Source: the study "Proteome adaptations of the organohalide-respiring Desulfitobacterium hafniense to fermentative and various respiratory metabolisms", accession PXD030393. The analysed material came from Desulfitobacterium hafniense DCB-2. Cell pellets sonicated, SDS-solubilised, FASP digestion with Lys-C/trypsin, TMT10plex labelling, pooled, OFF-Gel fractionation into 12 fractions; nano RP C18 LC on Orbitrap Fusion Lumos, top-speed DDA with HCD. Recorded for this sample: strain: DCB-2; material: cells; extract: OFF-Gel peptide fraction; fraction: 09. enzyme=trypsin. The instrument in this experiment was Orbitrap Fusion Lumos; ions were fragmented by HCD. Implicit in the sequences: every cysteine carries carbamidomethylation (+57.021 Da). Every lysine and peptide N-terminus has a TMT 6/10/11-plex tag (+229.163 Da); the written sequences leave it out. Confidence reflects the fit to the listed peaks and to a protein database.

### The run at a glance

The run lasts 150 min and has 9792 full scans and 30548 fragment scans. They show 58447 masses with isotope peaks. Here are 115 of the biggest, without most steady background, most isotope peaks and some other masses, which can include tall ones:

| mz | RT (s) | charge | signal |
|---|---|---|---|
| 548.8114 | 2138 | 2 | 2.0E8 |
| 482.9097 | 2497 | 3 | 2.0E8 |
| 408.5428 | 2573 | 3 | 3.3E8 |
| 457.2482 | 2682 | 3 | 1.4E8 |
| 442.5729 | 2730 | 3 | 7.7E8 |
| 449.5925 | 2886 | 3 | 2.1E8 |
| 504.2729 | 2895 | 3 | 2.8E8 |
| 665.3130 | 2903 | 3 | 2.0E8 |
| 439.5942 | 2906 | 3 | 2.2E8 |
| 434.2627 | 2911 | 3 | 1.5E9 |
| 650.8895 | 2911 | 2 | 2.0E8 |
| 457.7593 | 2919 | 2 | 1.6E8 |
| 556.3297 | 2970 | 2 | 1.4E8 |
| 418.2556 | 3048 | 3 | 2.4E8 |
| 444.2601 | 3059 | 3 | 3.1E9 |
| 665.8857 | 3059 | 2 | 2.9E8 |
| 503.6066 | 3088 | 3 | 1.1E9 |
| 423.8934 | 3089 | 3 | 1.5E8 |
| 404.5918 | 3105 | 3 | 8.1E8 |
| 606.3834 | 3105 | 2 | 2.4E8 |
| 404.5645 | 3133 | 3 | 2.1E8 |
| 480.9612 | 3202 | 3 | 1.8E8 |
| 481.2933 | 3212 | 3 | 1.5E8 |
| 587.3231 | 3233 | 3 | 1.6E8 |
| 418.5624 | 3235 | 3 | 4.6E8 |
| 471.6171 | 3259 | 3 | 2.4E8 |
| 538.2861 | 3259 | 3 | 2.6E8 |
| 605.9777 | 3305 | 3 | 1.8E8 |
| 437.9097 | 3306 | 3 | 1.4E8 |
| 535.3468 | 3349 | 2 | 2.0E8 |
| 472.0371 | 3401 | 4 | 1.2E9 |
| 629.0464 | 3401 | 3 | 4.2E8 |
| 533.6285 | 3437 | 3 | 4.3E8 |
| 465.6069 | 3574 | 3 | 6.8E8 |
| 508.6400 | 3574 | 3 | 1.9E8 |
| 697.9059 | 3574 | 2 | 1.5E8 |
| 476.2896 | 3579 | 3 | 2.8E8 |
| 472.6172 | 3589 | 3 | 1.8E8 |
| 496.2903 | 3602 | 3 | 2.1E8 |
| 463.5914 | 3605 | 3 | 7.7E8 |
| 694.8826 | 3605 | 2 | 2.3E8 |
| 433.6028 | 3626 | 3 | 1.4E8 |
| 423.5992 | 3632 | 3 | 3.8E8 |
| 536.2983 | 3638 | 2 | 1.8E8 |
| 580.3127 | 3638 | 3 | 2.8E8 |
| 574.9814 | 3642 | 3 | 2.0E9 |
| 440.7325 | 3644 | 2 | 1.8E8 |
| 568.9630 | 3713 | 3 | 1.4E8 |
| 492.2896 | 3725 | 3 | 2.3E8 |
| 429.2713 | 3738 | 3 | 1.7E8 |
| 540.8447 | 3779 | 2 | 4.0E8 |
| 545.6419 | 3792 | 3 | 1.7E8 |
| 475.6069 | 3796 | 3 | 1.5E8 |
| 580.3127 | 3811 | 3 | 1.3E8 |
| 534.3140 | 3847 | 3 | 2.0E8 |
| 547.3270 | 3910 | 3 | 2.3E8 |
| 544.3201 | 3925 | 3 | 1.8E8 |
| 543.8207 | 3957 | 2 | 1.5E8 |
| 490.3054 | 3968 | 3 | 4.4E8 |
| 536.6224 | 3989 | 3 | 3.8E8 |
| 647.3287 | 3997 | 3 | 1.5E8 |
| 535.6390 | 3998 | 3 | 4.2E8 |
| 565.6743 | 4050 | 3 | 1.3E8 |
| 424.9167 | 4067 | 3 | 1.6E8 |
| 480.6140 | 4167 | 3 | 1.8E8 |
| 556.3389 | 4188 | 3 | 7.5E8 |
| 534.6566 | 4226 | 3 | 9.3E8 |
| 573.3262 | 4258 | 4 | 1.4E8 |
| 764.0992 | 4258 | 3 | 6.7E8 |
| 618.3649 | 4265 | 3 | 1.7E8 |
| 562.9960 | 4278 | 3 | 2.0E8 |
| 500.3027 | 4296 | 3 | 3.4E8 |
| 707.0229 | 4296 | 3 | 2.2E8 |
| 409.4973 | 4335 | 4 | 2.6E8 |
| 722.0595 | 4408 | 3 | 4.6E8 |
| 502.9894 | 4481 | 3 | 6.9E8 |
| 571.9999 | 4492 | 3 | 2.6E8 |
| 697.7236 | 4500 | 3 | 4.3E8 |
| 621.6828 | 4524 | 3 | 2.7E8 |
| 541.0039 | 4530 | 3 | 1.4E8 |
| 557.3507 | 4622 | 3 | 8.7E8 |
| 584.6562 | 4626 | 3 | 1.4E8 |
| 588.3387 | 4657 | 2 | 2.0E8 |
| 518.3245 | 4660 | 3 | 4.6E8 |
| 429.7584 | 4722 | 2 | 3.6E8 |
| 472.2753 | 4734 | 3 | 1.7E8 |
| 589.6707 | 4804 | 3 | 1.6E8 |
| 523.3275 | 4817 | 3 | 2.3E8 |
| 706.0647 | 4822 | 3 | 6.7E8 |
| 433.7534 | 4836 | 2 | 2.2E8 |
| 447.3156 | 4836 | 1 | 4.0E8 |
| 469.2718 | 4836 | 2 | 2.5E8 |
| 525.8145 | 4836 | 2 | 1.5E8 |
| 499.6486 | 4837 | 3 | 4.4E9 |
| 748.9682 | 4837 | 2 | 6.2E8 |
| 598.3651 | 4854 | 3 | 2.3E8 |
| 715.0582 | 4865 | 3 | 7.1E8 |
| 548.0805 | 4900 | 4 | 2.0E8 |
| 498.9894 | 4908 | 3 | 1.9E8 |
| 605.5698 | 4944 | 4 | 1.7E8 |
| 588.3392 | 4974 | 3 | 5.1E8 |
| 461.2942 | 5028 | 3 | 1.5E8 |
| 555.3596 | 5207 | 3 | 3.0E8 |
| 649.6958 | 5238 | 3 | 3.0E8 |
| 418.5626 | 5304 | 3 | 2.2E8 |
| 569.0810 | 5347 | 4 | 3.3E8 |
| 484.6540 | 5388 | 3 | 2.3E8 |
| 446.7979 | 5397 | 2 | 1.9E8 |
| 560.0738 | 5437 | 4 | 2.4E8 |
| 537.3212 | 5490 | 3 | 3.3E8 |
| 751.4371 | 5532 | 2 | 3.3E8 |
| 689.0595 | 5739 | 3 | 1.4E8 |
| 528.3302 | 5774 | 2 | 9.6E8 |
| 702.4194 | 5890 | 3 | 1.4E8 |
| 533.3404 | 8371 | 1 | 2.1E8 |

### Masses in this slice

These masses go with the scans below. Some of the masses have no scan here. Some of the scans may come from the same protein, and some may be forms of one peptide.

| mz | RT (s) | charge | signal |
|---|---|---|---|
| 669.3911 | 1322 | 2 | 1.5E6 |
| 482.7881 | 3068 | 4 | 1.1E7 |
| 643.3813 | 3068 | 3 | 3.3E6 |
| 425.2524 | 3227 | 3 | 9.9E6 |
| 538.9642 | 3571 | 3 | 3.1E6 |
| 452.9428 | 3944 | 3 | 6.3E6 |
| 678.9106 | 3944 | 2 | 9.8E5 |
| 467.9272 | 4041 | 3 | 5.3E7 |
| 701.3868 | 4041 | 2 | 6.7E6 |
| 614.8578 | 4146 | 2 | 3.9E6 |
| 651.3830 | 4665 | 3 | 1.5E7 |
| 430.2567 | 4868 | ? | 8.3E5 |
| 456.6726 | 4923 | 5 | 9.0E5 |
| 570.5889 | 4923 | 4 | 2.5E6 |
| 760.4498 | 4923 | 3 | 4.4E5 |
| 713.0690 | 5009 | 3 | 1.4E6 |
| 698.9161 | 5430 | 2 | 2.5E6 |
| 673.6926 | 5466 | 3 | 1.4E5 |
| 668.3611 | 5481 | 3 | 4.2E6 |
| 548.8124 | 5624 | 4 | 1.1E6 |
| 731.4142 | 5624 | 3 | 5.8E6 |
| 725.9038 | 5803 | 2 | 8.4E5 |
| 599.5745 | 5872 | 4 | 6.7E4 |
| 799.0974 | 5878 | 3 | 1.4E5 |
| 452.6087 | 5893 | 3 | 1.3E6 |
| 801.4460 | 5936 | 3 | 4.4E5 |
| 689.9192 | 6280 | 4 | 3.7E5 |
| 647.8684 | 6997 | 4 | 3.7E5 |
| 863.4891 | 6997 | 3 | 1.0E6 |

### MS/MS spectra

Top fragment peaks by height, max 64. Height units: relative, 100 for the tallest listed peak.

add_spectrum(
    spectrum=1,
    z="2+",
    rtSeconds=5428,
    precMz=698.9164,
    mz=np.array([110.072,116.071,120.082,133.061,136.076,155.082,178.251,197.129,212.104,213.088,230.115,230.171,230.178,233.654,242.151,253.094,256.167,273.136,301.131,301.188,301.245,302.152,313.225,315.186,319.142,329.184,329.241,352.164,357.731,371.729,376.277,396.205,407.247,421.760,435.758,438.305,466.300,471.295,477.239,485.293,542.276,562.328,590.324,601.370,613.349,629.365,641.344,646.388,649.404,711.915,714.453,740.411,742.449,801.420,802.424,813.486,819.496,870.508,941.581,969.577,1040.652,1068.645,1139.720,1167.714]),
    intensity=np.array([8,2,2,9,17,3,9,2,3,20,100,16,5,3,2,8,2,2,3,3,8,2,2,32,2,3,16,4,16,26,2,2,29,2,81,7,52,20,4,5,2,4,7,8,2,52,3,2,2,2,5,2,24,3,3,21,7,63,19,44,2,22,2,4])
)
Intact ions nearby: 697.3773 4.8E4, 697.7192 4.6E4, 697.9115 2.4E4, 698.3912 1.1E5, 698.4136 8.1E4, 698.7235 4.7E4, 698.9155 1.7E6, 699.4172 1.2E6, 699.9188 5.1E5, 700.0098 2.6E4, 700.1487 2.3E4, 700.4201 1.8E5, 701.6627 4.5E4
Best match: VHYLAGVVVPN
Estimated confidence: 0.99
Lower-ranked matches: none close
Peak identities: 230.115 y2, 435.758 b6^2, 870.508 b6, 466.300 b2, 629.365 b3, 969.577 b7, 407.247 b5^2, 742.449 b4, 1068.645 b8, 813.486 b5, 213.088 y2-NH3, 941.581 a7, 136.076 immonium Y, 329.241 b1, 230.171 whole tag, 133.061 y1, 601.370 a3, 110.072 immonium H, 301.245 a1, 438.305 a2, 714.453 a4, 485.293 b7^2, 1167.714 b9, 301.131 int. HY, 212.104 y2-H2O, 329.184 y3, 242.151 int. LAG, 1040.652 a8, 197.129 int. VP, 1139.720 a9, 273.136 int. HY-CO, 256.167 int. GVV

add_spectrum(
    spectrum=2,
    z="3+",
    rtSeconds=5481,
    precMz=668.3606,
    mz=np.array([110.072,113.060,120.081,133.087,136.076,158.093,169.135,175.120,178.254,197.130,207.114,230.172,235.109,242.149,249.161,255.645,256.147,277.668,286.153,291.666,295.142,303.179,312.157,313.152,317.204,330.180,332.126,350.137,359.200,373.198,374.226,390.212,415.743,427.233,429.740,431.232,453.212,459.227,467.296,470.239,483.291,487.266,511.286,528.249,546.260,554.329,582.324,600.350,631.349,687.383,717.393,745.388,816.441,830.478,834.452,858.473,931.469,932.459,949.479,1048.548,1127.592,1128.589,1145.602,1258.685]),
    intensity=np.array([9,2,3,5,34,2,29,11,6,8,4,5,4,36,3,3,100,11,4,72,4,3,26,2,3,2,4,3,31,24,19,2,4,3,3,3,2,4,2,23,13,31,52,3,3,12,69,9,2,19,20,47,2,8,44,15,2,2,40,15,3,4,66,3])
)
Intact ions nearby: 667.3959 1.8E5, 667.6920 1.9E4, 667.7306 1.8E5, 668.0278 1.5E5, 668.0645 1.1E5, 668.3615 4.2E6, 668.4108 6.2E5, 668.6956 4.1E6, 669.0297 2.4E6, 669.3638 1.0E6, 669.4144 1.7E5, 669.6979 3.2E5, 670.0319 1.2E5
Best match: SGHAYIPVDFSLPSQR
Estimated confidence: 0.99
Lower-ranked matches: none close
Peak identities: 256.147 b3^2, 291.666 b4^2, 582.324 b4, 1145.602 y10, 511.286 b3, 745.388 b5, 834.452 y7, 949.479 y8, 136.076 immonium Y, 487.266 y4, 169.135 int. PV-CO, 312.157 int. PVD, 373.198 b5^2, 470.239 y4-NH3, 717.393 a5, 374.226 b2, 687.383 y6, 1048.548 y9, 858.473 b6, 483.291 a3, 554.329 a4, 175.120 y1, 600.350 y5, 110.072 immonium H, 197.130 int. PV, 830.478 a6, 230.172 whole tag, 235.109 int. AY, 332.126 int. DFS-H2O, 1128.589 y10-H2O 13C, 286.153 y2-NH3, 295.142 int. PSQ-H2O, 459.227 int. PVDF, 207.114 int. AY-CO, 317.204 b1, 546.260 int. PVDFS, 1127.592 y10-H2O, 429.740 b6^2, 120.081 immonium F, 1258.685 y11, 350.137 int. DFS, 303.179 y2, 816.441 y7-H2O, 313.152 int. PSQ, 932.459 y8-NH3, 390.212 y3, 931.469 y8-H2O, 158.093 y1-NH3

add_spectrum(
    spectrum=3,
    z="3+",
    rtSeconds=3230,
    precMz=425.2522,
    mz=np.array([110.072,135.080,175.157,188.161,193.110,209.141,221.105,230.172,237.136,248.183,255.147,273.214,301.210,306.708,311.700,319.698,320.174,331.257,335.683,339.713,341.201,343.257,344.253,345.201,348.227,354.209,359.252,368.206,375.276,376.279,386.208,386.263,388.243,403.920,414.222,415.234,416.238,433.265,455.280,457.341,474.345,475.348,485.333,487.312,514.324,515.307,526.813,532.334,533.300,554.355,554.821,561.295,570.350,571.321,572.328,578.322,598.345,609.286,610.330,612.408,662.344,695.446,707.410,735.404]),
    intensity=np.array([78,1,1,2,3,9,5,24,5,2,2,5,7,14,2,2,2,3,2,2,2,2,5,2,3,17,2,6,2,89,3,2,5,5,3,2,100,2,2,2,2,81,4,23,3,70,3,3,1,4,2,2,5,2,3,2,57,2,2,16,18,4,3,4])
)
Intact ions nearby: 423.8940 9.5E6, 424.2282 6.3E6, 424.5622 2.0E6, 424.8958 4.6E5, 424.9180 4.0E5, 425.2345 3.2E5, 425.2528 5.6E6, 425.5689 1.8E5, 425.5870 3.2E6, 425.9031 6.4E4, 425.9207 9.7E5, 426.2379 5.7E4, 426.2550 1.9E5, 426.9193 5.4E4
Best match: ADVM(ox)HVK
Estimated confidence: 0.99
Lower-ranked matches: none close
Peak identities: 416.238 b2, 376.279 y1, 475.348 y2, 110.072 immonium H, 515.307 b3, 598.345 b4-CH4SO, 230.172 whole tag, 487.312 a3, 662.344 b4, 612.408 y3, 306.708 y3^2, 209.141 int. HV-CO, 301.210 b1, 388.243 a2, 403.920 precursor-CH4SO^3, 273.214 a1, 237.136 int. HV, 695.446 y4-CH4SO, 735.404 b5-CH4SO, 359.252 y1-NH3, 457.341 y2-H2O

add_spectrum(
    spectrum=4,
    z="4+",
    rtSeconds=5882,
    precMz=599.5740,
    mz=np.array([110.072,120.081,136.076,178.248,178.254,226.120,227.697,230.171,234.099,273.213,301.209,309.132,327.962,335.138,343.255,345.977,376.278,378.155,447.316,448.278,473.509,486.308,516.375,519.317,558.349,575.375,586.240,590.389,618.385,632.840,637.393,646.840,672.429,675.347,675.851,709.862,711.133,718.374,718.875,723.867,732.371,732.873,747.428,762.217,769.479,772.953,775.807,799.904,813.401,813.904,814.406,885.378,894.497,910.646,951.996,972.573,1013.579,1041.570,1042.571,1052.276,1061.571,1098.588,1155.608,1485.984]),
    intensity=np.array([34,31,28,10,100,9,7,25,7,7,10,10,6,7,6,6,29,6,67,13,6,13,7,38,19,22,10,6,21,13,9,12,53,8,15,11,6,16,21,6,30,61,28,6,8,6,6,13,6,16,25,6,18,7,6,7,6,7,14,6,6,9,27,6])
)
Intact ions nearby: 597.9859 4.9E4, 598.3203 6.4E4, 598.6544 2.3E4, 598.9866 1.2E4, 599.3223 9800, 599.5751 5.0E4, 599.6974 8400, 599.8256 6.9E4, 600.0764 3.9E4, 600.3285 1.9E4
Best match: AFAVEFFGGHGNYPPQAK
Estimated confidence: 0.99
Lower-ranked matches: none close
Peak identities: 447.316 y2, 672.429 y4, 519.317 b3, 110.072 immonium H, 120.081 immonium F, 732.371 b12^2, 376.278 y1, 747.428 b5, 136.076 immonium Y, 1155.608 b9, 230.171 whole tag, 814.406 b13^2 13C, 575.375 y3, 618.385 b4, 558.349 y3-NH3, 894.497 b6, 813.904 b13^2, 448.278 b2, 646.840 b10^2, 301.209 b1, 309.132 int. HGN, 1098.588 b8, 226.120 int. PQ, 769.479 y5, 675.347 b11^2, 273.213 a1, 1041.570 b7, 335.138 int. GNY, 590.389 a4

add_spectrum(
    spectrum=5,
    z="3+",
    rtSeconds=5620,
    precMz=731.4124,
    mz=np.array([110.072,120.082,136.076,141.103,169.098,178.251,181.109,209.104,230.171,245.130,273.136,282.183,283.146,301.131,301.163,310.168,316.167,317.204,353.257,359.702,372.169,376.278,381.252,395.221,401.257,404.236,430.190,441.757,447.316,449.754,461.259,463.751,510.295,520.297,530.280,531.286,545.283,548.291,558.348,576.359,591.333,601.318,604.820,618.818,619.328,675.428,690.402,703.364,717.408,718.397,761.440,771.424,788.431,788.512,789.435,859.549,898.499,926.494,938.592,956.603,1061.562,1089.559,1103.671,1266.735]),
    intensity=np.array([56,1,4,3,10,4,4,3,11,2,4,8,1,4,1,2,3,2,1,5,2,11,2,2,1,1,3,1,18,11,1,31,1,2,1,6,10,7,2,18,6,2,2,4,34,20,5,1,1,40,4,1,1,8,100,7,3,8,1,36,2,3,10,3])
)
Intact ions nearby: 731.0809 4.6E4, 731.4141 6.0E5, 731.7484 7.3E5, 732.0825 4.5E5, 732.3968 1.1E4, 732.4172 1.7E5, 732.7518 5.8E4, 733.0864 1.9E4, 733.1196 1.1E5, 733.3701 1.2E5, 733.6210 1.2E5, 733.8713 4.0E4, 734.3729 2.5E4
Best match: SSGSAVAHYFPAIVEAK
Estimated confidence: 0.99
Lower-ranked matches: none close
Peak identities: 789.435 b7, 110.072 immonium H, 718.397 b6, 956.603 y7, 619.328 b5, 463.751 b8^2, 675.428 y4, 576.359 y3, 447.316 y2, 230.171 whole tag, 376.278 y1, 169.098 int. PA, 545.283 b9^2, 1103.671 y8, 788.512 y5, 282.183 int. PAI, 926.494 b8, 859.549 y6, 548.291 b4, 591.333 a5, 690.402 a6, 136.076 immonium Y, 181.109 int. AH-CO, 618.818 b10^2, 301.131 int. HY, 761.440 a7, 273.136 int. HY-CO, 898.499 a8, 209.104 int. AH, 316.167 int. FPA, 141.103 int. PA-CO, 1266.735 y9, 1089.559 b9, 372.169 int. AHY, 558.348 y3-H2O, 245.130 int. FP, 317.204 b1, 1061.562 a9, 601.318 b5-H2O, 520.297 a4, 381.252 int. PAIV, 530.280 b4-H2O, 510.295 int. PAIVE, 938.592 y7-H2O, 771.424 b7-H2O, 404.236 b2, 461.259 b3, 120.082 immonium F

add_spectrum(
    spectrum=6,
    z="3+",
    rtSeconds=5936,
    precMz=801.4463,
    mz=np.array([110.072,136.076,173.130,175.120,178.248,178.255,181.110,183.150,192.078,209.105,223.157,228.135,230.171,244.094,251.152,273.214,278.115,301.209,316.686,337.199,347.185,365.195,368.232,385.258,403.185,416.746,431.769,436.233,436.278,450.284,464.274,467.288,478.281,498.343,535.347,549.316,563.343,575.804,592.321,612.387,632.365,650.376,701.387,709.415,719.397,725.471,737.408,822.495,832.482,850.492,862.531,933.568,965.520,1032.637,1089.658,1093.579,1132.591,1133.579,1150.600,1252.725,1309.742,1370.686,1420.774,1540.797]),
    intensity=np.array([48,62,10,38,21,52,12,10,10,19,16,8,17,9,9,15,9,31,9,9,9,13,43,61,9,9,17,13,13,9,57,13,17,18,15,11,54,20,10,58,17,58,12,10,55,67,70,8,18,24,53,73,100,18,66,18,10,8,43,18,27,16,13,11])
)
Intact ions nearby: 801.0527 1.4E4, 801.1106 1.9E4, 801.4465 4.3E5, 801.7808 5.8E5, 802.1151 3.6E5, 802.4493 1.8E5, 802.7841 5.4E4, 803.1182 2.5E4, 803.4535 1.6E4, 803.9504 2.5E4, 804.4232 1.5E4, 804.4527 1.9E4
Best match: AYVSSLDQGYGVAHINIPLR
Estimated confidence: 0.99
Lower-ranked matches: none close
Peak identities: 965.520 b7, 933.568 y8, 737.408 b5, 725.471 y6, 1089.658 y10, 136.076 immonium Y, 385.258 y3, 612.387 y5, 650.376 b4, 464.274 b2, 563.343 b3, 862.531 y7, 110.072 immonium H, 368.232 y3-NH3, 1150.600 b9, 175.120 y1, 301.209 b1, 1309.742 y12, 850.492 b6, 209.105 int. AH, 1093.579 b8, 1032.637 y9, 1252.725 y11, 498.343 y4, 832.482 b6-H2O, 632.365 b4-H2O, 478.281 int. HINI, 431.769 y7^2, 230.171 whole tag, 1370.686 b11, 223.157 int. HI-CO, 535.347 a3, 273.214 a1, 1420.774 y13-NH3, 467.288 y8^2, 365.195 int. HIN, 436.233 int. AHIN, 436.278 a2, 181.110 int. AH-CO, 1540.797 b13, 1132.591 b9-H2O, 709.415 a5, 403.185 int. SSLD, 244.094 int. DQ, 251.152 int. HI, 278.115 int. GYG, 228.135 int. IN, 1133.579 b9-NH3, 822.495 a6

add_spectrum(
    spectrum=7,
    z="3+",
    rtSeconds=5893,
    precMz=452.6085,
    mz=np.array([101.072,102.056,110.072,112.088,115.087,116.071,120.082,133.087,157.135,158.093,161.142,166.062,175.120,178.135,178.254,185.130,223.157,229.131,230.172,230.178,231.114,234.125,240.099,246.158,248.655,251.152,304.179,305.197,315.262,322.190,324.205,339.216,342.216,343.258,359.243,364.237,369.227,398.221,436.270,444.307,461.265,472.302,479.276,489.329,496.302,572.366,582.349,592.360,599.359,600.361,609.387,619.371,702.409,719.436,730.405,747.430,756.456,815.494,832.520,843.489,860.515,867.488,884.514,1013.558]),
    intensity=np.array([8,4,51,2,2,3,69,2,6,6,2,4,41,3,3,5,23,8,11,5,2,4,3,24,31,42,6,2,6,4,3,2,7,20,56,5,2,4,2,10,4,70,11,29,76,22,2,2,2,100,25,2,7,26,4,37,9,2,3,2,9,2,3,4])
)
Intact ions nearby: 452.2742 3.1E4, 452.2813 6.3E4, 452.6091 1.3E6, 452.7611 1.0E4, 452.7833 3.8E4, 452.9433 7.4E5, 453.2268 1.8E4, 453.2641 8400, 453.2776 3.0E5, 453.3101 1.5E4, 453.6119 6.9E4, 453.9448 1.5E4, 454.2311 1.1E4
Best match: LEQFLHLAR
Estimated confidence: 0.99
Lower-ranked matches: none close
Peak identities: 600.361 b3, 496.302 y4, 472.302 b2, 120.082 immonium F, 359.243 y3, 110.072 immonium H, 251.152 int. LH, 175.120 y1, 747.430 b4, 248.655 y4^2, 719.436 a4, 609.387 y5, 246.158 y2, 223.157 int. LH-CO, 572.366 a3, 343.258 b1, 230.172 whole tag, 479.276 y4-NH3, 444.307 a2, 756.456 y6, 860.515 b5, 229.131 y2-NH3, 101.072 immonium Q, 342.216 y3-NH3, 158.093 y1-NH3, 315.262 a1, 157.135 int. LA-CO, 364.237 int. LHL, 185.130 int. LA, 322.190 int. HLA, 730.405 b4-NH3, 1013.558 y8, 102.056 immonium E, 398.221 int. FLH, 832.520 a5, 884.514 y7, 112.088 immonium R-NH3, 592.360 y5-NH3, 843.489 b5-NH3, 867.488 y7-NH3, 305.197 y5^2, 582.349 b3-H2O

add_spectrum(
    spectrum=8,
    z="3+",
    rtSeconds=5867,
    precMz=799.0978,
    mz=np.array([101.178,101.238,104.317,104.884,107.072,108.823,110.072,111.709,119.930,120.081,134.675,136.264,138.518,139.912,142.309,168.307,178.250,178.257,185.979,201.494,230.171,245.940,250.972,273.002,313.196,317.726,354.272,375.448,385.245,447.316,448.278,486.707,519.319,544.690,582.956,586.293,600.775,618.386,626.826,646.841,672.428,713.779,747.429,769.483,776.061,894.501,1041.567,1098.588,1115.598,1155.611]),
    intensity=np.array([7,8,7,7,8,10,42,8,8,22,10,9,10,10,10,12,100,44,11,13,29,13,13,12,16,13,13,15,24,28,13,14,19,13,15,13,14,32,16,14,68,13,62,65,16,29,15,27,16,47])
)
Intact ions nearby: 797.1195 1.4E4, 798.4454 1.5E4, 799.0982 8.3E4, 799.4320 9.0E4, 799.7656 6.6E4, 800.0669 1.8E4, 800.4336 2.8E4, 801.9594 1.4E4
Same neutral mass as scan 4, in a different charge state and at about the same time. Recurring here: scan 4's b6, b7, b8, b9, b10^2, y2, y4 and y5.
Best match: AFAVEFFGGHGNYPPQAK
Estimated confidence: 0.99
Lower-ranked matches: none close
Peak identities: 672.428 y4, 769.483 y5, 747.429 b5, 1155.611 b9, 110.072 immonium H, 618.386 b4, 230.171 whole tag, 894.501 b6, 447.316 y2, 1098.588 b8, 385.245 y5^2, 120.081 immonium F, 519.319 b3, 1041.567 b7, 646.841 b10^2, 448.278 b2

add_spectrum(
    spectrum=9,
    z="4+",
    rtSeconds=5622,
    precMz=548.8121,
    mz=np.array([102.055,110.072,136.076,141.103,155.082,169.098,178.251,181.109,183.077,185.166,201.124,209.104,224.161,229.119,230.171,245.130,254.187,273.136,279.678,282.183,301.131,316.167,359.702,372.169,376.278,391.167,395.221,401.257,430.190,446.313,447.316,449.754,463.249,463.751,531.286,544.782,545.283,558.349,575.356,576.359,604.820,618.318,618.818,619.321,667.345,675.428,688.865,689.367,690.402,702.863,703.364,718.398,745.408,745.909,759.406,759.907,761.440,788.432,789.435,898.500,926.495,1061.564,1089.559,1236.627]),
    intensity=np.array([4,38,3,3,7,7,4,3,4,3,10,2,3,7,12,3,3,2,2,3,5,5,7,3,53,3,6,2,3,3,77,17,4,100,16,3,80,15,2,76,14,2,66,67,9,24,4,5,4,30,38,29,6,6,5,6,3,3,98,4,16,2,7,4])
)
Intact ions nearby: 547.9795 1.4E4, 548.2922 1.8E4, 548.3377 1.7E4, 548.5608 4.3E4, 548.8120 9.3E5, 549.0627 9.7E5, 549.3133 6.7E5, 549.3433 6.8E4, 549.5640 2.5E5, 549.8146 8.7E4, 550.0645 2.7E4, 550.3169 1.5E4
The same neutral mass as scan 5, at another charge and at about the same time. The peaks in common include that scan's b8^2, b9, b9^2, b10^2, y1, y2, y3 and y4.
Best match: SSGSAVAHYFPAIVEAK
Estimated confidence: 0.99
Lower-ranked matches: none close
Peak identities: 463.751 b8^2, 789.435 b7, 545.283 b9^2, 447.316 y2, 576.359 y3, 619.321 b10^2 13C, 618.818 b10^2, 376.278 y1, 110.072 immonium H, 703.364 b12^2 13C, 702.863 b12^2, 718.398 b6, 675.428 y4, 926.495 b8, 558.349 y3-H2O, 230.171 whole tag, 201.124 int. VE-CO, 667.345 b11^2, 229.119 int. VE, 1089.559 b9, 169.098 int. PA, 759.907 b13^2 13C, 759.406 b13^2, 301.131 int. HY, 316.167 int. FPA, 102.055 immonium E, 1236.627 b10, 690.402 a6, 898.500 a8, 136.076 immonium Y, 372.169 int. AHY, 282.183 int. PAI, 181.109 int. AH-CO, 245.130 int. FP, 761.440 a7, 141.103 int. PA-CO, 224.161 y2^2, 279.678 y3-H2O^2, 209.104 int. AH, 273.136 int. HY-CO, 1061.564 a9

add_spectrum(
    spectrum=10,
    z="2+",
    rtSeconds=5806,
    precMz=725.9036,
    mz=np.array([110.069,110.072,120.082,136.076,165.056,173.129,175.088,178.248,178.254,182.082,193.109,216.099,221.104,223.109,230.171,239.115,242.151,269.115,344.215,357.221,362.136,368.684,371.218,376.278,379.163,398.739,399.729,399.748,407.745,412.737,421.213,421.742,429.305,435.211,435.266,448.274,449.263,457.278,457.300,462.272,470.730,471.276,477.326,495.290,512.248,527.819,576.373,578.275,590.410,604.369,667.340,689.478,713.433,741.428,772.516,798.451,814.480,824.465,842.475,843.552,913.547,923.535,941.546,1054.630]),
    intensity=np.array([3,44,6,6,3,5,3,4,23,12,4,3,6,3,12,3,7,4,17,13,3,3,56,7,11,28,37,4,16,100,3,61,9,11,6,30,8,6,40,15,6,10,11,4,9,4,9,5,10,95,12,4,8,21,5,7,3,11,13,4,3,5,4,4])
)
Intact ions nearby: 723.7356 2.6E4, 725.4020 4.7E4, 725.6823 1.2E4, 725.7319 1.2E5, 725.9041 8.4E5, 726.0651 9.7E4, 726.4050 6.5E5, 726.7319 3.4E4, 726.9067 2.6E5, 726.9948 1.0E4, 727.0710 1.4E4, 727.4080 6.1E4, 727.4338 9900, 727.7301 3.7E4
Best match: NLFHTVIQSY
Estimated confidence: 0.99
Lower-ranked matches: none close
Peak identities: 412.737 b5-H2O^2, 604.369 b3, 421.742 b5^2, 110.072 immonium H, 457.300 b2, 741.428 b4, 344.215 b1, 462.272 b6-H2O^2, 842.475 b5, 230.171 whole tag, 182.082 y1, 379.163 y3-H2O, 824.465 b5-H2O, 471.276 b6^2, 576.373 a3, 429.305 a2, 713.433 a4, 242.151 int. IQ, 136.076 immonium Y, 120.082 immonium F, 221.104 int. HT-H2O, 923.535 b6-H2O, 527.819 b7^2, 269.115 y2, 941.546 b6, 1054.630 b7, 913.547 a6, 216.099 int. QS, 814.480 a5, 239.115 int. HT

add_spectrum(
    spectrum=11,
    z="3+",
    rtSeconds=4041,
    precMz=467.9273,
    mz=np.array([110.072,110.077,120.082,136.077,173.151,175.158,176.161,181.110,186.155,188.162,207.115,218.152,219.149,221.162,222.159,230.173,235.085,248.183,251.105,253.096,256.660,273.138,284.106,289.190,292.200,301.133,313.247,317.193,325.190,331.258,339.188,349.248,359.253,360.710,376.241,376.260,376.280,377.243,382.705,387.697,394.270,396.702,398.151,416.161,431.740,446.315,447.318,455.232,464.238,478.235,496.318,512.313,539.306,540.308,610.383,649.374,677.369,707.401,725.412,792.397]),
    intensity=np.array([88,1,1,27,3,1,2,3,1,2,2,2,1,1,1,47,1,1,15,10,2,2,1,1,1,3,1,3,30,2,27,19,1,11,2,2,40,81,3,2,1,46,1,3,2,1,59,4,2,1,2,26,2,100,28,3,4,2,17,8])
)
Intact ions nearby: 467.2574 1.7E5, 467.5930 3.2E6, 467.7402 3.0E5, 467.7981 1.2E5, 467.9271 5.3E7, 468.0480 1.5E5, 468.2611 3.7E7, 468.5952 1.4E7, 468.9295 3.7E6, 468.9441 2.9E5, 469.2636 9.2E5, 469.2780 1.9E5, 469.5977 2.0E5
Best match: FYHDYAK
Estimated confidence: 0.99
Lower-ranked matches: none close
Peak identities: 540.308 b2, 110.072 immonium H, 377.243 b1, 447.318 y2, 230.173 whole tag, 396.702 b4^2, 376.280 y1, 610.383 y3, 136.077 immonium Y, 339.188 b3^2, 512.313 a2, 349.248 a1, 725.412 y4, 253.096 int. HD, 792.397 b4, 677.369 b3, 416.161 int. YHD, 301.133 int. YH, 649.374 a3, 431.740 y5^2, 707.401 y4-H2O, 273.138 int. YH-CO, 387.697 b4-H2O^2, 359.253 y1-NH3, 478.235 b5^2, 120.082 immonium F

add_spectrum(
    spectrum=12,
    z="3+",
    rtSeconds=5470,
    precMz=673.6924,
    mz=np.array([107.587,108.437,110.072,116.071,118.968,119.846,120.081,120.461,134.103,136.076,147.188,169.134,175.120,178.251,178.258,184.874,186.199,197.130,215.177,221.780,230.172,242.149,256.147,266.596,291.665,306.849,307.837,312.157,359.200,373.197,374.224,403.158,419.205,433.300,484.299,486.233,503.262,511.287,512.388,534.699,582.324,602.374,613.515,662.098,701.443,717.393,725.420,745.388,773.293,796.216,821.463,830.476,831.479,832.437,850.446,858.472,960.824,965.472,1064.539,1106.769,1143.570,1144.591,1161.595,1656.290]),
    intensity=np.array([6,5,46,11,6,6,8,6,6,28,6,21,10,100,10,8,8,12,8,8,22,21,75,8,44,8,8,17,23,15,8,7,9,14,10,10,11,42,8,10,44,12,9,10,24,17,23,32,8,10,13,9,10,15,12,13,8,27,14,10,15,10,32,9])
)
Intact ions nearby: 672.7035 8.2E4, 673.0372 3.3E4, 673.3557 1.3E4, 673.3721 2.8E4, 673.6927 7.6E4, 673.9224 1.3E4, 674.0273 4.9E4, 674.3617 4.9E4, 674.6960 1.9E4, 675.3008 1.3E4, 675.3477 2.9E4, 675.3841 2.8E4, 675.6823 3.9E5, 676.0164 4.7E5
Compared with scan 2, this peptide measures about 16.00 Da heavier. Shared peaks include that scan's b3, b3^2, b4, b4^2, b5, b5^2, b6 and y1. Shifted by that mass: that scan's y4 to 503.262, y7 to 850.446, y8 to 965.472, y9 to 1064.539, y10 to 1161.595.
Best match: SGHAYIPVDFSLP(ox)SQR
Estimated confidence: 0.70
Lower-ranked matches: none close
Peak identities: 256.147 b3^2, 110.072 immonium H, 291.665 b4^2, 582.324 b4, 511.287 b3, 1161.595 y10, 745.388 b5, 136.076 immonium Y, 965.472 y8, 230.172 whole tag, 169.134 int. PV-CO, 717.393 a5, 312.157 int. PVD, 373.197 b5^2, 832.437 y7-H2O, 1064.539 y9, 858.472 b6, 197.130 int. PV, 850.446 y7, 503.262 y4, 486.233 y4-NH3, 831.479 a6 13C, 175.120 y1, 830.476 a6, 374.224 b2, 120.081 immonium F

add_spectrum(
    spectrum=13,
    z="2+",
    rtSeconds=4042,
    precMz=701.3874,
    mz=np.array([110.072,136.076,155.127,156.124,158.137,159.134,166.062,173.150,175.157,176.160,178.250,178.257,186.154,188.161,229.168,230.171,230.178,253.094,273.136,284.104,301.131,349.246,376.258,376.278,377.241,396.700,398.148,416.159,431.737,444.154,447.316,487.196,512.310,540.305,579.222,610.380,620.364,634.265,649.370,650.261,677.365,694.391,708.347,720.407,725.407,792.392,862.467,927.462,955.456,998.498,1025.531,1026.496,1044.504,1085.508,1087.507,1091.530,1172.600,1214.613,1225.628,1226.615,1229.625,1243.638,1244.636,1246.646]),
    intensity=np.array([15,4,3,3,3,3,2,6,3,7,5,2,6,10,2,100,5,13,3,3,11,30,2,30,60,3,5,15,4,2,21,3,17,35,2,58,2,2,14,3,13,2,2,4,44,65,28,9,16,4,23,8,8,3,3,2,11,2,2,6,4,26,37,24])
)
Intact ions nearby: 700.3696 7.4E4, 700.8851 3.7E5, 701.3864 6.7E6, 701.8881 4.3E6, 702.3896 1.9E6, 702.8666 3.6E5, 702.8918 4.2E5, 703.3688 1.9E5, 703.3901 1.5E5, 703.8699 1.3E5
The same neutral mass as scan 11, at another charge and at about the same time. Shared peaks include scan 11's b3, b4, b4^2, y1, y2, y3, y4 and y5^2.
Best match: FYHDYAK
Estimated confidence: 0.99
Lower-ranked matches: none close
Peak identities: 230.171 whole tag, 792.392 b4, 377.241 b1, 610.380 y3, 725.407 y4, 540.305 b2, 376.278 y1, 349.246 a1, 862.467 y5, 1025.531 y6, 447.316 y2, 512.310 a2, 955.456 b5, 110.072 immonium H, 416.159 int. YHD, 649.370 a3, 677.365 b3, 253.094 int. HD, 301.131 int. YH, 927.462 a5, 1026.496 b6, 998.498 a6, 136.076 immonium Y, 431.737 y5^2, 273.136 int. YH-CO, 487.196 int. HDYA, 396.700 b4^2, 579.222 int. YHDY

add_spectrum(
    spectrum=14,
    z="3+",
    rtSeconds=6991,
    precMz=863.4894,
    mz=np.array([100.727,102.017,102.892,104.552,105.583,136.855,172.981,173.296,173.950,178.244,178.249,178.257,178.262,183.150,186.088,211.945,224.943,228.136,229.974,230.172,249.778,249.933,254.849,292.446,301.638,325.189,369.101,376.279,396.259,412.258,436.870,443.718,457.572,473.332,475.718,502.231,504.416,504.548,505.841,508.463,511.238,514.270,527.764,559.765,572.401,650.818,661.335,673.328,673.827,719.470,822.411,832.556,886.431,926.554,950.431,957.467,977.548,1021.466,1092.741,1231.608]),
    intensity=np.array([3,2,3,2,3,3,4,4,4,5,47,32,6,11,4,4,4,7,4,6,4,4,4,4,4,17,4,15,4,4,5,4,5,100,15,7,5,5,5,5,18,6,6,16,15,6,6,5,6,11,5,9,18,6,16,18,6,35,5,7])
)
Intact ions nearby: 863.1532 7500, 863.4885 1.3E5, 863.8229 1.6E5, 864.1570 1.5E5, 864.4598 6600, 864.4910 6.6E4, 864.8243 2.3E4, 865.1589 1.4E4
Best match: M(ox)HFSSDAPINLNALLFVPK
Estimated confidence: 0.99
Lower-ranked matches: none close
Peak identities: 473.332 y2, 1021.466 b7, 511.238 b7^2, 886.431 b6-CH4SO, 957.467 b7-CH4SO, 325.189 int. PIN, 950.431 b6, 559.765 b8^2, 572.401 y3, 376.279 y1, 475.718 b6^2, 719.470 y4, 832.556 y5, 228.136 int. IN, 1231.608 b9, 502.231 b7-H2O^2, 673.827 b10^2 13C, 230.172 whole tag, 514.270 b2, 661.335 b3, 822.411 b13^2, 673.328 b10^2, 186.088 int. NA, 412.258 int. LNAL

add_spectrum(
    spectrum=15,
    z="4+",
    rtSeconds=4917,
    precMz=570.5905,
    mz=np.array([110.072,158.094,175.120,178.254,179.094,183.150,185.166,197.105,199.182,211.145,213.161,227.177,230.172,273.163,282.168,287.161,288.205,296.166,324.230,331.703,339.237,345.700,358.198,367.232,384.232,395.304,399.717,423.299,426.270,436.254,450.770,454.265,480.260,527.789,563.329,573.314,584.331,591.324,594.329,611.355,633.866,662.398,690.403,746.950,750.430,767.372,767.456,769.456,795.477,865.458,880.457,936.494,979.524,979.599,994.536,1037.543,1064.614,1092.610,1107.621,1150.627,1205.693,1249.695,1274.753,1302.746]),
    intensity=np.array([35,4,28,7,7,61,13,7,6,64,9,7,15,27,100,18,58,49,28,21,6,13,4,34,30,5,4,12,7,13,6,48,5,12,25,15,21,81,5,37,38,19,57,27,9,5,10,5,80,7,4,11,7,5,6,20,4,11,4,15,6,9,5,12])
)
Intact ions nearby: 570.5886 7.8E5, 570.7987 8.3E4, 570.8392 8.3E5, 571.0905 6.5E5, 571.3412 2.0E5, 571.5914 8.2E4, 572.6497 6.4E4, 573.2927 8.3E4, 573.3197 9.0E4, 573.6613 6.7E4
Best match: HSHVPLIVLTADRPPELR
Estimated confidence: 0.99
Lower-ranked matches: none close
Peak identities: 591.324 b3, 795.477 y14^2, 211.145 int. PL, 183.150 int. PL-CO, 288.205 y2, 690.403 y12^2, 296.166 b3^2, 454.265 b2, 633.866 y11^2, 611.355 y5, 110.072 immonium H, 367.232 b1, 384.232 y6^2, 324.230 int. PLI, 175.120 y1, 746.950 y13^2, 563.329 a3, 584.331 y10^2, 1037.543 y9-NH3, 287.161 b3-H2O^2, 1150.627 y10-NH3, 573.314 b3-H2O, 230.172 whole tag, 436.254 b2-H2O, 345.700 b4^2, 185.166 int. IV-CO, 527.789 y9^2, 423.299 int. VPLI, 936.494 y8-NH3, 767.456 y6, 1249.695 y11-NH3, 213.161 int. IV, 750.430 y6-NH3, 865.458 y7-NH3, 426.270 a2, 227.177 int. LI, 339.237 a1, 450.770 b6^2, 199.182 int. LI-CO, 594.329 y5-NH3, 480.260 int. RPPE, 158.094 y1-NH3

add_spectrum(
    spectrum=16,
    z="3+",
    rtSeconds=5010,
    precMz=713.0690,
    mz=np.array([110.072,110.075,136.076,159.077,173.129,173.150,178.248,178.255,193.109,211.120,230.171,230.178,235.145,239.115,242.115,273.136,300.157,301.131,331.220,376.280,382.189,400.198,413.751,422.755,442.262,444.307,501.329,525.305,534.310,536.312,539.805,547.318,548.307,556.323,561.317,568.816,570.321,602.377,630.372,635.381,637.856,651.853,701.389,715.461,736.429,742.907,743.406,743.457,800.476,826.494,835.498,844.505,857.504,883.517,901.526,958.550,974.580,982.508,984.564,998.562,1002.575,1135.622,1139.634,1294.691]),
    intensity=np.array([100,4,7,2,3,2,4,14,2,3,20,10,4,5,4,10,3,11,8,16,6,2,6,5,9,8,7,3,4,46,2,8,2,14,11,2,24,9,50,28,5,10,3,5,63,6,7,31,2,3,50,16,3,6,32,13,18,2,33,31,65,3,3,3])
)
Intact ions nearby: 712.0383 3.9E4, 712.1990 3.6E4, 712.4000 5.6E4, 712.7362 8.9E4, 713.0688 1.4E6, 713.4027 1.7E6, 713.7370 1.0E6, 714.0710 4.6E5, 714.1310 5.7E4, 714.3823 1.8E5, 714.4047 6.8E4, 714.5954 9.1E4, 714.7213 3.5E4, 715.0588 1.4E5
Best match: TIGEITGTHYVTVCK
Estimated confidence: 0.99
Lower-ranked matches: none close
Peak identities: 110.072 immonium H, 1002.575 b8, 736.429 y4, 835.498 y5, 630.372 b4, 536.312 y2, 984.564 b8-H2O, 901.526 b7, 998.562 y6, 743.457 b5, 635.381 y3, 570.321 b9^2, 230.171 whole tag, 974.580 a8, 376.280 y1, 844.505 b6, 561.317 b9-H2O^2, 301.131 int. HY, 651.853 b10^2, 273.136 int. HY-CO, 602.377 a4, 444.307 b2, 331.220 b1, 136.076 immonium Y, 501.329 b3, 743.406 b12-H2O^2 13C, 742.907 b12-H2O^2, 883.517 b7-H2O, 715.461 a5, 239.115 int. TH, 701.389 b11^2, 211.120 int. TH-CO, 1135.622 y7, 300.157 int. IGE, 1139.634 b9, 826.494 b6-H2O, 159.077 int. TG

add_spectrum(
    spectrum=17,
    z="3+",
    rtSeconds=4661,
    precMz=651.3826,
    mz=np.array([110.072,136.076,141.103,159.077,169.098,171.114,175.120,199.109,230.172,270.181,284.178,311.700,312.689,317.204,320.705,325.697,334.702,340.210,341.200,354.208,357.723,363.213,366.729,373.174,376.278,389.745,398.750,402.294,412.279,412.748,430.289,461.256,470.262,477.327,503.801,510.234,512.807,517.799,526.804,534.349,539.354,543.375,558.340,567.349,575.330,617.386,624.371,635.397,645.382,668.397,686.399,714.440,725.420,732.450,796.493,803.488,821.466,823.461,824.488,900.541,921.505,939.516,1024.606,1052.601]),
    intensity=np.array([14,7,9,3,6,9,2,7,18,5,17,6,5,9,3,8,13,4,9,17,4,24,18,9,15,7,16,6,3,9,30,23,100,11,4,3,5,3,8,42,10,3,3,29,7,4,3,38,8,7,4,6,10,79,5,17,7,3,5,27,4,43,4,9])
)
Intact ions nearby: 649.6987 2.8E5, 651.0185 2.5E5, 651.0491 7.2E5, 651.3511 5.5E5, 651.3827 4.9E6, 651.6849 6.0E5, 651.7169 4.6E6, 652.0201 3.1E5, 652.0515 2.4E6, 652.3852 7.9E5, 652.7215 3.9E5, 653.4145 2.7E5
Best match: SLHTGVDLPAPTGTK
Estimated confidence: 0.99
Lower-ranked matches: none close
Peak identities: 470.262 b7^2, 732.450 y5, 939.516 b7, 534.349 y3, 635.397 y4, 430.289 b2, 567.349 b3, 900.541 y7, 363.213 b5^2, 461.256 b7-H2O^2, 366.729 y5^2, 230.172 whole tag, 803.488 y6, 284.178 b3^2, 354.208 b5-H2O^2, 376.278 y1, 110.072 immonium H, 334.702 b4^2, 477.327 y2, 539.354 a3, 725.420 b5, 373.174 int. TGVD, 1052.601 b8, 171.114 int. PT-CO, 141.103 int. PA-CO, 412.748 b6^2, 317.204 b1, 526.804 b8^2, 325.697 b4-H2O^2, 645.382 precursor-H2O^3, 575.330 b9^2, 199.109 int. PT, 668.397 b4, 402.294 a2, 714.440 y5-H2O, 169.098 int. PA, 824.488 b6, 796.493 a6, 1024.606 a8, 617.386 y4-H2O, 921.505 b7-H2O, 357.723 y5-H2O^2, 159.077 int. TG, 412.279 b2-H2O, 517.799 b8-H2O^2

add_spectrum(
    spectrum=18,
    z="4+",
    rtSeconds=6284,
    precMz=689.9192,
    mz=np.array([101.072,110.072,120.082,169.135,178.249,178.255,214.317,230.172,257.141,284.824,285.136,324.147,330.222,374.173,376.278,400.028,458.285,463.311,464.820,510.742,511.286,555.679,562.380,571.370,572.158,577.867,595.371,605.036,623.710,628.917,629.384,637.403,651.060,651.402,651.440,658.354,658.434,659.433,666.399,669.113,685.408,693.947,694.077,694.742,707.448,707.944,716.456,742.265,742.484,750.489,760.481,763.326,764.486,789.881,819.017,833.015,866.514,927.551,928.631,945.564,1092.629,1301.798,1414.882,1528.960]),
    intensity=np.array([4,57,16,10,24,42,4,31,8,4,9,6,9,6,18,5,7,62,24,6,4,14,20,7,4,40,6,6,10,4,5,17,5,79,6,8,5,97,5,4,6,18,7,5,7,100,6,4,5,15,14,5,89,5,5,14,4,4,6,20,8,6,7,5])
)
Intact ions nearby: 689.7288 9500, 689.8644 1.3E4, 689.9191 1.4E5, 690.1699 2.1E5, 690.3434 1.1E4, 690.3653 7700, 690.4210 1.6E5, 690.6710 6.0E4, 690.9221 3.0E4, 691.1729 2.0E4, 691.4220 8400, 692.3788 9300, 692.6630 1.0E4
Best match: VELKPEFIIHFGQTPVSK
Estimated confidence: 0.99
Lower-ranked matches: none close
Peak identities: 707.944 b8^2, 659.433 y4, 764.486 b9^2, 651.402 b7^2, 463.311 y2, 110.072 immonium H, 577.867 b6^2, 230.172 whole tag, 464.820 b4^2, 562.380 y3, 945.564 y7, 376.278 y1, 120.082 immonium F, 760.481 y5, 833.015 b10^2, 555.679 b10^3, 623.710 b12^3, 330.222 y4^2, 285.136 int. HF, 257.141 int. HF-CO, 1092.629 y8, 458.285 b2, 571.370 b3, 1414.882 b8, 928.631 b4, 1301.798 b7, 374.173 int. PEF, 666.399 b13^3, 927.551 y7-H2O, 101.072 immonium Q

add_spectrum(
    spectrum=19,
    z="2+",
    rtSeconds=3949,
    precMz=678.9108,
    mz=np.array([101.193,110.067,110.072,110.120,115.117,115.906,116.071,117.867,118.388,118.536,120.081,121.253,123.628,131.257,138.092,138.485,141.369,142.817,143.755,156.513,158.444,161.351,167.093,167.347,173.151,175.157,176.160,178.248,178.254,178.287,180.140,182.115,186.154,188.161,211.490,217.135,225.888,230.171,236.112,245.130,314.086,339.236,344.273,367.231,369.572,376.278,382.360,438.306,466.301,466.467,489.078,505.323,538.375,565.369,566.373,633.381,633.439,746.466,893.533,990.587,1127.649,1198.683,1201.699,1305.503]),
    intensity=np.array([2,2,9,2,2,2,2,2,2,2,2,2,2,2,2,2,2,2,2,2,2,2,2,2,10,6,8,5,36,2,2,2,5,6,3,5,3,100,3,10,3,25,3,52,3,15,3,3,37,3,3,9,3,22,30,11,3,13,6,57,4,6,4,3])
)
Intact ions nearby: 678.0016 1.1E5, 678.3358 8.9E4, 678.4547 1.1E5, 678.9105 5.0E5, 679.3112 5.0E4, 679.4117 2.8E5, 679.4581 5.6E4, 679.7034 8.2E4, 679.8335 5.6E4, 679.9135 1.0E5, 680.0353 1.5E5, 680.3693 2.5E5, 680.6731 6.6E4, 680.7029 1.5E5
Best match: HPFLQEK
Estimated confidence: 0.99
Lower-ranked matches: none close
Peak identities: 230.171 whole tag, 990.587 y6, 367.231 b1, 339.236 a1, 376.278 y1, 746.466 y4, 633.381 y3, 110.072 immonium H, 505.323 y2, 893.533 y5, 120.081 immonium F

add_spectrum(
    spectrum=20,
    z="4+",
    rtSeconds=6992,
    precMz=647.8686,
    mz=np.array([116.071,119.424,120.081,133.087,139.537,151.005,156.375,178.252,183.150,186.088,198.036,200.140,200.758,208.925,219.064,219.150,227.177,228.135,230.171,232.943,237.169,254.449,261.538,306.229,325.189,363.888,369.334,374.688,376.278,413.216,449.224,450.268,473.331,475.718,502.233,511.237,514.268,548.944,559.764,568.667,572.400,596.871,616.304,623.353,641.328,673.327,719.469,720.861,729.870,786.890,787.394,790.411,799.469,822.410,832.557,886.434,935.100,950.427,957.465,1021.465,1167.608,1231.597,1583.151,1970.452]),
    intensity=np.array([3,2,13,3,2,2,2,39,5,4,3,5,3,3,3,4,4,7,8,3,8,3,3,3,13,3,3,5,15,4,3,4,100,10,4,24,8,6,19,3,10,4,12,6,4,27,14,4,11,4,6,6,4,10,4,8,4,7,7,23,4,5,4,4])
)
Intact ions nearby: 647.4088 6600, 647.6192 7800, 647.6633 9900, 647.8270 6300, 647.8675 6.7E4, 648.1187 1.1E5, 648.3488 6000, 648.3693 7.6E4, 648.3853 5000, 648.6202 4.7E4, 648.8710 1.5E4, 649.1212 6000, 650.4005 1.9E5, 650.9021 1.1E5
Same neutral mass as scan 14, in a different charge state and at about the same time. Recurring here: that scan's b9, b10^2, b13^2, y1, y2, y3, y4 and y5.
Best match: M(ox)HFSSDAPINLNALLFVPK
Estimated confidence: 0.99
Lower-ranked matches: none close
Peak identities: 473.331 y2, 673.327 b10^2, 511.237 b7^2, 1021.465 b7, 559.764 b8^2, 376.278 y1, 719.469 y4, 325.189 int. PIN, 120.081 immonium F, 616.304 b9^2, 729.870 b11^2, 822.410 b13^2, 475.718 b6^2, 572.400 y3, 514.268 b2, 237.169 y2^2, 230.171 whole tag, 886.434 b6-CH4SO, 228.135 int. IN, 957.465 b7-CH4SO, 950.427 b6, 623.353 int. PINLNA, 787.394 b12^2 13C, 374.688 b4^2, 1231.597 b9, 200.140 int. IN-CO, 227.177 int. LL, 413.216 int. NLNA, 502.233 b7-H2O^2, 450.268 b2-CH4SO, 1167.608 b9-CH4SO, 786.890 b12^2, 720.861 b11-H2O^2, 832.557 y5, 186.088 int. NA

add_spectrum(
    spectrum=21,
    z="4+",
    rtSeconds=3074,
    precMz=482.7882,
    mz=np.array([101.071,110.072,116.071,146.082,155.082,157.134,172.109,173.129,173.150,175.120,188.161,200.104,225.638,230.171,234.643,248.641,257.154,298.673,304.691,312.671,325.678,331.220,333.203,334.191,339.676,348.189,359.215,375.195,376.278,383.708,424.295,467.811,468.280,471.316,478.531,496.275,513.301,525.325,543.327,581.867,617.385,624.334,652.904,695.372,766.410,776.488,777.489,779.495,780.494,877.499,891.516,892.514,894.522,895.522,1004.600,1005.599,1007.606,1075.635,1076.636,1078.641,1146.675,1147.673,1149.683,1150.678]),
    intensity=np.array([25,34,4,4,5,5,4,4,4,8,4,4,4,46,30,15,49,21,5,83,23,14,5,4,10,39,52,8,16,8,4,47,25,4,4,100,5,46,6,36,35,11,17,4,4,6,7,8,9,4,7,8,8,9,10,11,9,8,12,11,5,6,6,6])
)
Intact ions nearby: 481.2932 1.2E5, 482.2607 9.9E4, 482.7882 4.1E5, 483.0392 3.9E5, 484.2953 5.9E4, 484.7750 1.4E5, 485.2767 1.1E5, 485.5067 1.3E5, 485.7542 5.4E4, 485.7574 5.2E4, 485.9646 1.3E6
Best match: EHQAALDSNKK
Estimated confidence: 0.99
Lower-ranked matches: none close
Peak identities: 496.275 b2, 312.671 b3^2, 359.215 b1, 467.811 y4^2, 525.325 y5^2, 230.171 whole tag, 348.189 b4^2, 581.867 y6^2, 617.385 y7^2, 110.072 immonium H, 101.071 immonium Q, 468.280 a2, 652.904 y8^2, 376.278 y1, 248.641 b2^2, 331.220 a1, 624.334 b3, 339.676 b4-NH3^2, 383.708 b5^2, 375.195 b5-NH3^2, 766.410 b5, 478.531 precursor-NH3^4, 200.104 int. QA, 695.372 b4, 424.295 y3^2, 172.109 int. QA-CO

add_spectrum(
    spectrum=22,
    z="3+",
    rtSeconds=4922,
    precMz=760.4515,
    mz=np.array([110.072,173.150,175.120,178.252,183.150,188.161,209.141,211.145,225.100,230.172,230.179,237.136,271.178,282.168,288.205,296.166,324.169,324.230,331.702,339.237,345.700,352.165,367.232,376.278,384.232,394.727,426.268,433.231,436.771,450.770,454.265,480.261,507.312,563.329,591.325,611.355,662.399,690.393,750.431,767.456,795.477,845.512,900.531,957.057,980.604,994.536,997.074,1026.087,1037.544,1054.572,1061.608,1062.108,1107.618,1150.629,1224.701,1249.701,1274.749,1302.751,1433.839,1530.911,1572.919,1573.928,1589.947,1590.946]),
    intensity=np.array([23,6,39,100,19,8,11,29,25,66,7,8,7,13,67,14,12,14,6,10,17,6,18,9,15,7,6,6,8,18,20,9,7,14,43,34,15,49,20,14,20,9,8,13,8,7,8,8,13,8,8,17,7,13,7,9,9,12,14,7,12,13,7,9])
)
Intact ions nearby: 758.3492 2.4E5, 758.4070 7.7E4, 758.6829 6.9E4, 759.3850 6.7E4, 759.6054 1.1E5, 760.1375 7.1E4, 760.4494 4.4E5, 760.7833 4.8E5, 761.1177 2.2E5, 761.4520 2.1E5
The same neutral mass as scan 15, at another charge and at about the same time. The peaks in common include that scan's b4^2, b6^2, y1, y2, y5, y6, y6^2 and y14^2.
Best match: HSHVPLIVLTADRPPELR
Estimated confidence: 0.99
Lower-ranked matches: none close
Peak identities: 288.205 y2, 230.172 whole tag, 690.393 b4, 591.325 b3, 175.120 y1, 611.355 y5, 211.145 int. PL, 225.100 int. SH, 110.072 immonium H, 795.477 y14^2, 454.265 b2, 750.431 y6-NH3, 183.150 int. PL-CO, 450.770 b6^2, 367.232 b1, 345.700 b4^2, 384.232 y6^2, 662.399 a4, 563.329 a3, 767.456 y6, 296.166 b3^2, 324.230 int. PLI, 1150.629 y10-NH3, 1573.928 y14-NH3 13C, 957.057 y17^2, 1037.544 y9-NH3, 1572.919 y14-NH3, 324.169 int. SHV, 209.141 int. HV-CO, 339.237 a1, 1249.701 y11-NH3, 480.261 int. RPPE, 1590.946 y14 13C, 237.136 int. HV, 1054.572 y9, 900.531 b6, 271.178 y2-NH3, 1589.947 y14, 507.312 b7^2, 426.268 a2, 433.231 y7-NH3^2

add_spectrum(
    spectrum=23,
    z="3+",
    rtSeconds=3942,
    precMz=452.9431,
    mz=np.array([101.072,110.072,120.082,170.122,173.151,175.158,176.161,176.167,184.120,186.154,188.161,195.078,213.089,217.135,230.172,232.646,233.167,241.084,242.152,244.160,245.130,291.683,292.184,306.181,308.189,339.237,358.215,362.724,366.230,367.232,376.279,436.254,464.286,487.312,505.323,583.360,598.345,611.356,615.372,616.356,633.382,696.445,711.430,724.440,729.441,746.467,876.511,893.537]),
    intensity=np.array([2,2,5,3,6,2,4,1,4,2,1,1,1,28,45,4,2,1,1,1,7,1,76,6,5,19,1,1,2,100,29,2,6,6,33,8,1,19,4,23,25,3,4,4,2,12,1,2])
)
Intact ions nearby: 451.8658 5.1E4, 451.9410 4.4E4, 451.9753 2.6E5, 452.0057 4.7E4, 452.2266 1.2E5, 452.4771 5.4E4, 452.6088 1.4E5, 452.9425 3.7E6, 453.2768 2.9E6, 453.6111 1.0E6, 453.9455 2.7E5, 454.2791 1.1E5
The same neutral mass as scan 19, at another charge and at about the same time. Recurring here: scan 19's b1, y1, y2, y3, y4 and y5.
Best match: HPFLQEK
Estimated confidence: 0.99
Lower-ranked matches: none close
Peak identities: 367.232 b1, 230.172 whole tag, 505.323 y2, 376.279 y1, 217.135 int. PF-CO, 633.382 y3, 616.356 y3-NH3, 611.356 b3, 339.237 a1, 746.467 y4, 583.360 a3, 245.130 int. PF, 487.312 y2-H2O, 464.286 b2, 306.181 b3^2, 120.082 immonium F, 308.189 y3-H2O^2, 232.646 b2^2, 184.120 b1^2, 724.440 b4, 615.372 y3-H2O, 696.445 a4, 101.072 immonium Q, 893.537 y5, 729.441 y4-NH3, 110.072 immonium H, 244.160 y2-H2O^2, 242.152 int. LQ, 876.511 y5-NH3, 362.724 b4^2, 358.215 int. PFL

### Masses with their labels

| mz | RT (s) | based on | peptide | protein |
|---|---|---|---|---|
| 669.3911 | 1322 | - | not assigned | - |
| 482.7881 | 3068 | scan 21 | EHQAALDSNKK | Peptidase M23 (B8FYY3) |
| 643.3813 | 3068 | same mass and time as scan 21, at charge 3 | EHQAALDSNKK | Peptidase M23 (B8FYY3) |
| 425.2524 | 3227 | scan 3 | ADVM(ox)HVK | Formate dehydrogenase, gamma subunit (B8FUK4) |
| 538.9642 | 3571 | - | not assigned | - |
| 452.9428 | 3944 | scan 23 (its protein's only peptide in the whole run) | HPFLQEK | cas1 (rests on one peptide) |
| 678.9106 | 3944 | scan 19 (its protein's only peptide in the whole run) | HPFLQEK | cas1 (rests on one peptide) |
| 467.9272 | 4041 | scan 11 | FYHDYAK | menD |
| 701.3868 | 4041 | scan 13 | FYHDYAK | menD |
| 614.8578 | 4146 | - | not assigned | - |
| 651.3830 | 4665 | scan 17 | SLHTGVDLPAPTGTK | Peptidase M23 (B8FYY3) |
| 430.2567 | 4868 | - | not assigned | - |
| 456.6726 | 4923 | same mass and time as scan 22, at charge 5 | HSHVPLIVLTADRPPELR | menD |
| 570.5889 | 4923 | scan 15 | HSHVPLIVLTADRPPELR | menD |
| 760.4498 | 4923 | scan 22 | HSHVPLIVLTADRPPELR | menD |
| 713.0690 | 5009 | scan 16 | TIGEITGTHYVTVCK | Transcriptional regulator, Crp/Fnr family (B8FVZ2) |
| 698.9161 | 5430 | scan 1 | VHYLAGVVVPN | dltA |
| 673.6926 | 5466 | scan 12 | SGHAYIPVDFSLP(ox)SQR (uncertain) | dltA, if the peptide is right |
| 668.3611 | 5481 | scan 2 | SGHAYIPVDFSLPSQR | dltA |
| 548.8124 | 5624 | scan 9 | SSGSAVAHYFPAIVEAK | menD |
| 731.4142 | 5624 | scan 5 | SSGSAVAHYFPAIVEAK | menD |
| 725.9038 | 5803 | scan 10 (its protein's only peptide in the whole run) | NLFHTVIQSY | Diguanylate cyclase (B8FUY7) (rests on one peptide) |
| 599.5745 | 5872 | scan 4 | AFAVEFFGGHGNYPPQAK | Formate dehydrogenase, gamma subunit (B8FUK4) |
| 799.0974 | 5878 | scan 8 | AFAVEFFGGHGNYPPQAK | Formate dehydrogenase, gamma subunit (B8FUK4) |
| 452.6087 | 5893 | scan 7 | LEQFLHLAR | Transcriptional regulator, Crp/Fnr family (B8FVZ2) |
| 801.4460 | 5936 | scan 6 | AYVSSLDQGYGVAHINIPLR | menD |
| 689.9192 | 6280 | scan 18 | VELKPEFIIHFGQTPVSK | menD |
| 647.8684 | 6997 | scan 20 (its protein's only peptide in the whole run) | M(ox)HFSSDAPINLNALLFVPK | htpG (rests on one peptide) |
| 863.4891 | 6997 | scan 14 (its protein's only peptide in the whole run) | M(ox)HFSSDAPINLNALLFVPK | htpG (rests on one peptide) |

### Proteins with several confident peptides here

- Scans 1 and 2: 2 peptides of D-alanine--D-alanyl carrier protein ligase (dltA, B8FZF0). These scans cover residues 74-89 and 441-451 of its 506 residues. Scan 12 may belong here too.
- Scans 3, 4 and 8: 2 peptides of Formate dehydrogenase, gamma subunit (Dhaf_4269, B8FUK4). These scans cover residues 99-123 of its 227 residues.
- Scans 5, 6, 9, 11, 13, 15, 18 and 22: 5 peptides of 2-succinyl-5-enolpyruvyl-6-hydroxy-3-cyclohexene-1-carboxylate synthase (menD, B8FTY8). These scans cover residues 71-105, 118-124, 149-168 and 268-285 of its 550 residues.
- Scans 7 and 16: 2 peptides of Transcriptional regulator, Crp/Fnr family (Dhaf_0714, B8FVZ2). These scans cover residues 24-32 and 182-196 of its 232 residues.
- Scans 17 and 21: 2 peptides of Peptidase M23 (Dhaf_4740, B8FYY3). These scans cover residues 203-213 and 277-291 of its 377 residues.